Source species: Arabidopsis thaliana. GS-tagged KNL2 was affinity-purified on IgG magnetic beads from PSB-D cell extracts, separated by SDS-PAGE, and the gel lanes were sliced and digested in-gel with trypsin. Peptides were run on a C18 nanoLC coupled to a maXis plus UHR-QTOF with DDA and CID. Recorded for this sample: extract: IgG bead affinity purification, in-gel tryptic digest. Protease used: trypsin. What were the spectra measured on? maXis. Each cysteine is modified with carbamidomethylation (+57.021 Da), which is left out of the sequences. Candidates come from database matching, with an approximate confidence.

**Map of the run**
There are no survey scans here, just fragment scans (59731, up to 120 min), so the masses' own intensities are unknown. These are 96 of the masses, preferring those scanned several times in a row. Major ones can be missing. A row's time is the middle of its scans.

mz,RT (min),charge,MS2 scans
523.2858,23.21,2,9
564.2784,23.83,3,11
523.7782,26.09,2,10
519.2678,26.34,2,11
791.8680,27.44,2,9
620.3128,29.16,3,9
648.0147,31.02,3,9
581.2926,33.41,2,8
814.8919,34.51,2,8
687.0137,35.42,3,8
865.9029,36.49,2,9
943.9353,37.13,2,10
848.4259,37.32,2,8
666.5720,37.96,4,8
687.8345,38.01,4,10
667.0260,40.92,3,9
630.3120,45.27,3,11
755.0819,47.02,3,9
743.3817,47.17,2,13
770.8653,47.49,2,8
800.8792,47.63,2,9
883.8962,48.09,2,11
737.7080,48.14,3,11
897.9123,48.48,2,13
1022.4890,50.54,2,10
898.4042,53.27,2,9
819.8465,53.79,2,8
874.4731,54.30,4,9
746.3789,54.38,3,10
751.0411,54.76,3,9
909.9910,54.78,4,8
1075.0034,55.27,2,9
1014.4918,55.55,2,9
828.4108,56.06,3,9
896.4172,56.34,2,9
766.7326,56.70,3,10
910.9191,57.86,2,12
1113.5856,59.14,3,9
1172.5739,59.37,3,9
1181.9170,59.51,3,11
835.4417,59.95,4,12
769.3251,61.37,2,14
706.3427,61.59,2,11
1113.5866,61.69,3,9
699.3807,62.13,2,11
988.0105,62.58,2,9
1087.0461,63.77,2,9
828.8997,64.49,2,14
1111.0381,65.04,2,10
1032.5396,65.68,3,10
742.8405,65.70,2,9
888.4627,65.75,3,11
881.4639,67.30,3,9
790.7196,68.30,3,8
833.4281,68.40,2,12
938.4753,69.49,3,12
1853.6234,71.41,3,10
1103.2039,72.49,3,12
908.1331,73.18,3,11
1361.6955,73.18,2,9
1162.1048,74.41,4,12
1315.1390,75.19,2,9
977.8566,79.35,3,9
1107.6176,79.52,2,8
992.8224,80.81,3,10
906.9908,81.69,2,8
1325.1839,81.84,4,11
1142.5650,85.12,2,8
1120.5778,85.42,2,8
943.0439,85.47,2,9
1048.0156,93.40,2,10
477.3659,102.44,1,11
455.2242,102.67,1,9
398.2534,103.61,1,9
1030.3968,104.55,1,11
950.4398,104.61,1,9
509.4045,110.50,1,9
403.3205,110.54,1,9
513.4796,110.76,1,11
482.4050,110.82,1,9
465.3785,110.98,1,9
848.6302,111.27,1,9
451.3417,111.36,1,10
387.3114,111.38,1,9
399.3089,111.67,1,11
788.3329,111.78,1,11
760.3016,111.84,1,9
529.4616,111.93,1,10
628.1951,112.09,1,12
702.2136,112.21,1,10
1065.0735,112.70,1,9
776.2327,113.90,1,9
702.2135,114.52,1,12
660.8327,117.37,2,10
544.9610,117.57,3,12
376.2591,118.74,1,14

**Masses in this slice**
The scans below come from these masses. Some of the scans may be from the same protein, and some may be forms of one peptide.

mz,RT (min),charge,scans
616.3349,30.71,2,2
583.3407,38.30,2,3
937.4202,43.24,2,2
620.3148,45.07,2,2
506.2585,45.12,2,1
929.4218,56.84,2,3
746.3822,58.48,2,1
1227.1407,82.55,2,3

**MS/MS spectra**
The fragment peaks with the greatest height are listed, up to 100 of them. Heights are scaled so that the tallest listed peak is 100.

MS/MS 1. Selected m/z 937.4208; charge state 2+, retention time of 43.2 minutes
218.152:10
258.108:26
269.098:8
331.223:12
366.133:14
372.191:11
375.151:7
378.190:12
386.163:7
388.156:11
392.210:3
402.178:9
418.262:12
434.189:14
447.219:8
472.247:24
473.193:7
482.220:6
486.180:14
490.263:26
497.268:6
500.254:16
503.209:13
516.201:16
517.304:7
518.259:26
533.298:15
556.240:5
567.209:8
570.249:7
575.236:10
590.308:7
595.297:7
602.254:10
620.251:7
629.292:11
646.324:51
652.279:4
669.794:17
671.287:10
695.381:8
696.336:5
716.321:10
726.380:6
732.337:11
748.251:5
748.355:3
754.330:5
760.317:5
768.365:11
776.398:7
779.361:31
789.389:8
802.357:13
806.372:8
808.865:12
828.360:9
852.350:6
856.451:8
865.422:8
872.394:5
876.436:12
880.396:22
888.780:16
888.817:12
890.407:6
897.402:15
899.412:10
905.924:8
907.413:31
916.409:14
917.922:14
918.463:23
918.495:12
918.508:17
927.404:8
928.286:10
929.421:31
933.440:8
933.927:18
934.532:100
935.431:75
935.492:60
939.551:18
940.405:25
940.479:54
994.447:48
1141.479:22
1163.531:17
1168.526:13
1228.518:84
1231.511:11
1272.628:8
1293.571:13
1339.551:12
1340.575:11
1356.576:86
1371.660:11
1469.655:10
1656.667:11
Candidate peptides:
#1 AGEFLQSM[+15.9949]SQDMDSIAK (confidence 0.99)
Marked peaks: 218.152 (y2), 258.108 (b3), 418.262 (y4), 490.263 (a5), 500.254 (b5-H2O), 518.259 (b5), 533.298 (y5), 629.292 (b6-NH3), 646.324 (b6), 669.794 (y12-H2O++), 716.321 (b7-NH3), 779.361 (y7), 808.865 (y14++), 880.396 (b8), 890.407 (y8-NH3), 907.413 (y8), 994.447 (y9), 1141.479 (y10), 1228.518 (y11), 1339.551 (y12-NH3), 1356.576 (y12), 1469.655 (y13), 1656.667 (b15)

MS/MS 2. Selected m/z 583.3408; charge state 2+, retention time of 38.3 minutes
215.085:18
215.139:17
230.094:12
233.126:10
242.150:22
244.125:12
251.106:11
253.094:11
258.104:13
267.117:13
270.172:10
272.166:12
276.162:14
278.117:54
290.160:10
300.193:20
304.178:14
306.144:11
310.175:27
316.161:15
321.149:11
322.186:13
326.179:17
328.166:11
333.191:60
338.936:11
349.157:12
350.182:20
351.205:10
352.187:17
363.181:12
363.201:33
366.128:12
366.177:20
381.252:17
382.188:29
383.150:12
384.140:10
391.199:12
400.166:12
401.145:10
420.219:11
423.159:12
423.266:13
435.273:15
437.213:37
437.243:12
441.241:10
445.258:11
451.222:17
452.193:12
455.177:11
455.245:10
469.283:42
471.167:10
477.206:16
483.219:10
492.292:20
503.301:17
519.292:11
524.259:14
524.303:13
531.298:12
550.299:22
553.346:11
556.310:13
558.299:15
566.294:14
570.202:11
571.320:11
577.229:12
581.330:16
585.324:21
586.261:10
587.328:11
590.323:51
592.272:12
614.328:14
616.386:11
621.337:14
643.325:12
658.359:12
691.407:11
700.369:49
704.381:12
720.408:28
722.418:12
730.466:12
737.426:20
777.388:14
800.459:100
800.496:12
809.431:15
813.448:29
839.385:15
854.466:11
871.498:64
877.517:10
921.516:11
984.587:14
Candidate peptides:
#1 VEHALIGIWK (confidence 0.99)
Marked peaks: 316.161 (y2-NH3), 333.191 (y2), 366.177 (b3), 437.213 (b4), 469.283 (y8++), 503.301 (y4), 550.299 (b5), 616.386 (y5), 720.408 (b7), 800.496 (y7)

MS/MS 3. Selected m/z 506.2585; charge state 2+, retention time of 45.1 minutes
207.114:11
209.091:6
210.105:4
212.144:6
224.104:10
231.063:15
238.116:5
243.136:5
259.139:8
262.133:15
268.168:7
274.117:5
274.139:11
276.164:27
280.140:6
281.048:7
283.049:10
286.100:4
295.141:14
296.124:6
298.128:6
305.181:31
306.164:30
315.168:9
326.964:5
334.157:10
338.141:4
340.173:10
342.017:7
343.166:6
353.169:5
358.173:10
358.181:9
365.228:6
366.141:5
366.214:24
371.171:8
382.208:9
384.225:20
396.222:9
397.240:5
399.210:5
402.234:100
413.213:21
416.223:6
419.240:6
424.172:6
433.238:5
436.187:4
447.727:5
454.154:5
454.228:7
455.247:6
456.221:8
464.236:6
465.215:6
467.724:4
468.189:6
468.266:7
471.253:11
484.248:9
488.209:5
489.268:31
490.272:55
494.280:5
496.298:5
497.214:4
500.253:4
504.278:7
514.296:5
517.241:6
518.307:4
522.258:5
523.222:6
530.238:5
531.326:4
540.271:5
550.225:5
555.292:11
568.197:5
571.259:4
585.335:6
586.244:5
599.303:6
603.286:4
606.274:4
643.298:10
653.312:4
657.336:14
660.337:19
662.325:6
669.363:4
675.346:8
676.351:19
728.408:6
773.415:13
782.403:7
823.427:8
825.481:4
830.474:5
Candidate peptides:
#1 DDLLAAHEK (confidence 0.35)
#2 another sequence or form (confidence 0.65)
Marked peaks: 231.063 (b2), 413.213 (y3), 484.248 (y4), 555.292 (y5), 599.303 (b6)

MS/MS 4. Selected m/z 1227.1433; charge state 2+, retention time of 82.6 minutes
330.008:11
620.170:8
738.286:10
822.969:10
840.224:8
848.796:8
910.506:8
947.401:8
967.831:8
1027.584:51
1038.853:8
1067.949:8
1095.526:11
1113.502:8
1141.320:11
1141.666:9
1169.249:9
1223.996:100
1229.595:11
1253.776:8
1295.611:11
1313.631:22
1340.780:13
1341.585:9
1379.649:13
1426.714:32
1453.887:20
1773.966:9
Candidate peptides:
#1 EYTSSLDGFLSLLPLQQSVDLK (confidence 0.60)
#2 another sequence or form (confidence 0.40)
Marked peaks: 1027.584 (y9), 1113.502 (b10), 1295.611 (b12-H2O), 1313.631 (b12), 1340.780 (y12), 1426.714 (b13), 1453.887 (y13)

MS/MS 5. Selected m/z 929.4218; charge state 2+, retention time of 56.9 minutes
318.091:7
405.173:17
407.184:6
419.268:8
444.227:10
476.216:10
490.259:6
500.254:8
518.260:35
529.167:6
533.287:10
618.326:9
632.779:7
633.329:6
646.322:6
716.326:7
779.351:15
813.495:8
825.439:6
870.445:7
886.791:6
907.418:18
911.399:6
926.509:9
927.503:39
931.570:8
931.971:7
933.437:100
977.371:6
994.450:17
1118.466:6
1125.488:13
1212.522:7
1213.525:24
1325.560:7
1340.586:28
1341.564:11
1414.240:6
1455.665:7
Against scan 1, this peptide measures about 16.00 Da lighter. Shared peaks include that scan's b5, b6, y5, y7, y8 and y9. Moved by the same mass: that scan's y10 to 1125.488, y11 to 1212.522, y12 to 1340.586.
Candidate peptides:
#1 AGEFLQSMSQDMDSIAK (confidence 0.99)
Marked peaks: 405.173 (b4), 500.254 (b5-H2O), 518.260 (b5), 533.287 (y5), 618.326 (a6), 646.322 (b6), 716.326 (b7-NH3), 779.351 (y7), 907.418 (y8), 994.450 (y9), 1125.488 (y10), 1212.522 (y11), 1325.560 (b12), 1340.586 (y12)

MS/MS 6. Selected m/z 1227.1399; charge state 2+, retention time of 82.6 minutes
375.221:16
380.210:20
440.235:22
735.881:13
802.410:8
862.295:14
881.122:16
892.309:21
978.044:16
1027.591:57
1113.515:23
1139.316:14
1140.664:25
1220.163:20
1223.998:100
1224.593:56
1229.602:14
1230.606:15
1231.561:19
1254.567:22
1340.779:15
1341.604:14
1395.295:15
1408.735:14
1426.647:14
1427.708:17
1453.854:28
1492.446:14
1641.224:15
Candidate peptides:
#1 EYTSSLDGFLSLLPLQQSVDLK (confidence 0.60)
#2 another sequence or form (confidence 0.40)
Marked peaks: 375.221 (y3), 978.044 (y18-H2O++), 1027.591 (y9), 1113.515 (b10), 1140.664 (y10), 1340.779 (y12), 1453.854 (y13)

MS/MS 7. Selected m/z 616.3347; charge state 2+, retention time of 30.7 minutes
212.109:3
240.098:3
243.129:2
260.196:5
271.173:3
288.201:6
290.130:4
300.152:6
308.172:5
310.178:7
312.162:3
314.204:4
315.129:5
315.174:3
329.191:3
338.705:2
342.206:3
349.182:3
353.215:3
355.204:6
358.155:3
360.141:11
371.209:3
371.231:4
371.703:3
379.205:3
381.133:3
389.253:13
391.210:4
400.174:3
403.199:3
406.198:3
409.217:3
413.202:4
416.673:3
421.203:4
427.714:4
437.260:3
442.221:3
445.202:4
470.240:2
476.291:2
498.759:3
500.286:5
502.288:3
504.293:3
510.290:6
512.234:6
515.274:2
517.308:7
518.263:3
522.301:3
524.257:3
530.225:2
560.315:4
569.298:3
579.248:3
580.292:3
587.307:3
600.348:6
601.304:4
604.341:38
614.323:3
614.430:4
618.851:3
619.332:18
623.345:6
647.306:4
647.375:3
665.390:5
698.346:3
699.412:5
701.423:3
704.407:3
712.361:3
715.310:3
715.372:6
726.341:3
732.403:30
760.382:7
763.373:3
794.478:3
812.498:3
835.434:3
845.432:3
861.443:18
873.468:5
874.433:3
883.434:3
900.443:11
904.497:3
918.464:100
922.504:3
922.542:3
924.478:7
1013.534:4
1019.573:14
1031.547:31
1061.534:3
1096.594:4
Candidate peptides:
#1 SLLGEQSQTIR (confidence 0.99)
Marked peaks: 271.173 (y2-NH3), 288.201 (y2), 314.204 (b3), 315.129 (internal GEQ), 353.215 (b4-H2O), 371.231 (b4), 389.253 (y3), 445.202 (internal QSQT), 500.286 (y4-NH3), 517.308 (y4), 587.307 (y5-NH3), 604.341 (y5), 698.346 (b7-NH3), 715.372 (b7), 732.403 (y6), 861.443 (y7), 900.443 (y8-H2O), 918.464 (y8), 1013.534 (y9-H2O), 1031.547 (y9)

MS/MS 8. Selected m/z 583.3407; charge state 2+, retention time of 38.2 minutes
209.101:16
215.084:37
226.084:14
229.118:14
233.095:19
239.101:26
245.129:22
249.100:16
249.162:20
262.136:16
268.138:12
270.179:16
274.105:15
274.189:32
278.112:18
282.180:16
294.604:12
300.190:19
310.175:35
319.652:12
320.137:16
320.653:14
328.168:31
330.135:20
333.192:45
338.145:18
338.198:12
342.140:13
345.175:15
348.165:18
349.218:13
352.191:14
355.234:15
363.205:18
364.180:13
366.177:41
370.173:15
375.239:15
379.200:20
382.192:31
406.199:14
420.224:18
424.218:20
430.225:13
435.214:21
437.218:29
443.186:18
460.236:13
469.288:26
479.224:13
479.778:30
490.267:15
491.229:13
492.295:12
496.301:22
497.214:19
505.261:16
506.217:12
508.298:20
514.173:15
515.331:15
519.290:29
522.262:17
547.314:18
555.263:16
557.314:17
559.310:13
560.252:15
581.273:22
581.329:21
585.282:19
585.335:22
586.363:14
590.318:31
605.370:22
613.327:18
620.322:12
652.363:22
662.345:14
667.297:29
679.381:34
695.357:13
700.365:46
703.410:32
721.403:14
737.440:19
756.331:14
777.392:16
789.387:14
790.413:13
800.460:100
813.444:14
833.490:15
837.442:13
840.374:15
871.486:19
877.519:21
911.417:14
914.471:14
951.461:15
Same precursor as scan 2 and at about the same time. The peaks in common include scan 2's b3, b4, y2 and y8++.
Candidate peptides:
#1 VEHALIGIWK (confidence 0.90)
Marked peaks: 229.118 (b2), 333.192 (y2), 348.165 (b3-H2O), 366.177 (b3), 437.218 (b4), 469.288 (y8++), 833.490 (b8)

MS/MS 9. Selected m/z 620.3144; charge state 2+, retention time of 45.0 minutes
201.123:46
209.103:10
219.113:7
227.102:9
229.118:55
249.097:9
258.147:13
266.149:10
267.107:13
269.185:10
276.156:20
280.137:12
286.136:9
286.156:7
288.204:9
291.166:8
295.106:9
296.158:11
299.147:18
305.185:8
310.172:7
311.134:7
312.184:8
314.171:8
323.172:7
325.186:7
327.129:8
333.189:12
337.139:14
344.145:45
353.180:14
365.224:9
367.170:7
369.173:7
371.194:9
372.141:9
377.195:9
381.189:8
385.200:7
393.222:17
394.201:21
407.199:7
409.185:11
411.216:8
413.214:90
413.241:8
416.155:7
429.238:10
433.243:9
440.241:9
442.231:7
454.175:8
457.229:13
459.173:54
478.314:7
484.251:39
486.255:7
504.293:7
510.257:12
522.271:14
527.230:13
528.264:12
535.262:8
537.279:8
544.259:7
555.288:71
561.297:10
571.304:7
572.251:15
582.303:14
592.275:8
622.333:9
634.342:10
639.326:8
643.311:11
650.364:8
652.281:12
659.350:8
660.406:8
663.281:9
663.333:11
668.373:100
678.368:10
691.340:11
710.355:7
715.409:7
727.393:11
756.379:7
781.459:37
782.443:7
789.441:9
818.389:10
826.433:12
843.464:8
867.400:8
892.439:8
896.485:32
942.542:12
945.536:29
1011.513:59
Candidate peptides:
#1 DLDDLLAAHEK (confidence 0.99)
Marked peaks: 201.123 (a2), 209.103 (internal AH), 229.118 (b2), 249.097 (internal HE-H2O), 258.147 (y2-H2O), 267.107 (internal HE), 276.156 (y2), 344.145 (b3), 393.222 (internal LAAH), 409.185 (internal AAHE), 413.214 (y3), 413.241 (internal DLLA), 457.229 (internal LDDL), 459.173 (b4), 484.251 (y4), 537.279 (y5-H2O), 544.259 (a5), 555.288 (y5), 572.251 (b5), 650.364 (y6-H2O), 668.373 (y6), 756.379 (b7), 781.459 (y7), 896.485 (y8), 1011.513 (y9)

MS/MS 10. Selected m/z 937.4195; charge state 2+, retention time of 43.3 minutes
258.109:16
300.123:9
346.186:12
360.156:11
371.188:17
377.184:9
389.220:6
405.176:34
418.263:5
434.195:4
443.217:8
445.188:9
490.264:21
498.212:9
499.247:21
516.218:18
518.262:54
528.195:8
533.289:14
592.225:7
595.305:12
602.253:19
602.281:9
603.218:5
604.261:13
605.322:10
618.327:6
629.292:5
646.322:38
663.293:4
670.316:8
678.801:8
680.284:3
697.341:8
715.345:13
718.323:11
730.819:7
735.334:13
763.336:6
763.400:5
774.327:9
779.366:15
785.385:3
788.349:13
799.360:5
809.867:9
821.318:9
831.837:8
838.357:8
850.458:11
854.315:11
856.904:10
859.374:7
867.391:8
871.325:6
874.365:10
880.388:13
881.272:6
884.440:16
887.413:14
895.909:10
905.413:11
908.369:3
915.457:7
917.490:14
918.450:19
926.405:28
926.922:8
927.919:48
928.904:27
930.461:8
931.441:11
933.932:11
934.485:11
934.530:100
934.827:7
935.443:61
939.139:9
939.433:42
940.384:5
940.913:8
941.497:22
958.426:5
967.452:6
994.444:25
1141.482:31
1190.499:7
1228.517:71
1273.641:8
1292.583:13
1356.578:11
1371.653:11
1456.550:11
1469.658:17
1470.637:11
Same precursor as scan 1 and at about the same time. Shared peaks include that scan's y4, y5, y7, y9, y10, y11, y12 and y13.
Candidate peptides:
#1 AGEFLQSM[+15.9949]SQDMDSIAK (confidence 0.99)
Marked peaks: 258.109 (b3), 377.184 (a4), 389.220 (internal FLQ), 405.176 (b4), 418.263 (y4), 490.264 (a5), 518.262 (b5), 533.289 (y5), 618.327 (a6), 629.292 (b6-NH3), 646.322 (b6), 678.801 (y12++), 715.345 (b7-H2O), 735.334 (y13++), 779.366 (y7), 880.388 (b8), 905.413 (p-CH4SO++), 928.904 (p-NH3++), 994.444 (y9), 1141.482 (y10), 1228.517 (y11), 1292.583 (y12-CH4SO), 1356.578 (y12), 1456.550 (b13), 1469.658 (y13)

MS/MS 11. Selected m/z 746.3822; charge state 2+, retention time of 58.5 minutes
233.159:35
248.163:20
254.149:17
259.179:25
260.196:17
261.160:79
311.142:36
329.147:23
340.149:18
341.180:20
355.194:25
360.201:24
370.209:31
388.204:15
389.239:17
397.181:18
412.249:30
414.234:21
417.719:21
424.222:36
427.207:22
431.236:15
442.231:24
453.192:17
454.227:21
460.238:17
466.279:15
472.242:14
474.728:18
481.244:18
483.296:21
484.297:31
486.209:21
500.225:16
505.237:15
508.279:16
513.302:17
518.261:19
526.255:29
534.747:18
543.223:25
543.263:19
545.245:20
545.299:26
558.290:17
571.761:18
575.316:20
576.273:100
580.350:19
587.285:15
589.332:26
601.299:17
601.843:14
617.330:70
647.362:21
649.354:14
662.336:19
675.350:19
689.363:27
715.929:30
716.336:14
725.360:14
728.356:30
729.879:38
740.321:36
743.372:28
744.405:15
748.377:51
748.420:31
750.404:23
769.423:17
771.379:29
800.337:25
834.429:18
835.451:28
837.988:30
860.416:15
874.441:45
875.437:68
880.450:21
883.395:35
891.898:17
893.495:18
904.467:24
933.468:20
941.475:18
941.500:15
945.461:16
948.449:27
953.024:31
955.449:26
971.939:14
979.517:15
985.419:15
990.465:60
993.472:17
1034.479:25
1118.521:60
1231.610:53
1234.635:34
Candidate peptides:
#1 IFIQDWISEGQR (confidence 0.99)
Marked peaks: 261.160 (b2), 360.201 (y3), 484.297 (b4-H2O), 576.273 (y5), 589.332 (a5), 617.330 (b5), 689.363 (y6), 875.437 (y7), 990.465 (y8), 1118.521 (y9), 1231.610 (y10)

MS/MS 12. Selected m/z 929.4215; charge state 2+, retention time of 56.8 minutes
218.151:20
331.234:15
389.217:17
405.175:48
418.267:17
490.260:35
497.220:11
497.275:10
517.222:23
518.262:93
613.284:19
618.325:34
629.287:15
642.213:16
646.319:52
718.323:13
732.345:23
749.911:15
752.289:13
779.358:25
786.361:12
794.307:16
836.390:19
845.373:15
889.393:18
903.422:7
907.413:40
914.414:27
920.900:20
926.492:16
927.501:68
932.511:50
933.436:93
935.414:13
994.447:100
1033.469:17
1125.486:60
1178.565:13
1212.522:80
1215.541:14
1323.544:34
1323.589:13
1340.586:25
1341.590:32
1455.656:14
The same precursor as scan 5 and at about the same time. Shared peaks include that scan's b5, b6, y7, y8, y9, y10, y11 and y12.
Candidate peptides:
#1 AGEFLQSMSQDMDSIAK (confidence 0.99)
Marked peaks: 218.151 (y2), 331.234 (y3), 389.217 (internal FLQ), 405.175 (b4), 418.267 (y4), 518.262 (b5), 618.325 (a6), 629.287 (b6-NH3), 646.319 (b6), 718.323 (y13-H2O++), 779.358 (y7), 889.393 (y8-H2O), 907.413 (y8), 920.900 (p-NH3++), 994.447 (y9), 1125.486 (y10), 1212.522 (y11), 1323.544 (y12-NH3), 1340.586 (y12), 1341.590 (y12 isotope)

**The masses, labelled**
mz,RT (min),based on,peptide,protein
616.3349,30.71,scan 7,SLLGEQSQTIR,GCP3
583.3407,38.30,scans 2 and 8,VEHALIGIWK,GCP3
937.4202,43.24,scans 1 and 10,AGEFLQSM[+15.9949]SQDMDSIAK,GCP3
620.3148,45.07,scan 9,DLDDLLAAHEK,GCP3
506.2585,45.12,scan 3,DDLLAAHEK (only a guess),"GCP3, if the peptide is right"
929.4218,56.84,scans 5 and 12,AGEFLQSMSQDMDSIAK,GCP3
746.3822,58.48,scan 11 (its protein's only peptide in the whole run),IFIQDWISEGQR,hypothetical protein (A0A7G2E241) (rests on one peptide)
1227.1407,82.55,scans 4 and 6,EYTSSLDGFLSLLPLQQSVDLK (uncertain),"GCP3, if the peptide is right"

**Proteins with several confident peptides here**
- Scans 1, 2, 5, 7, 8, 9, 10 and 12: 4 peptides of Gamma-tubulin complex component 3 (GCP3, Q9FG37). These scans cover residues 615-624, 693-703, 712-722 and 781-797 of its 838 residues. Scans 3, 4 and 6 may belong here too.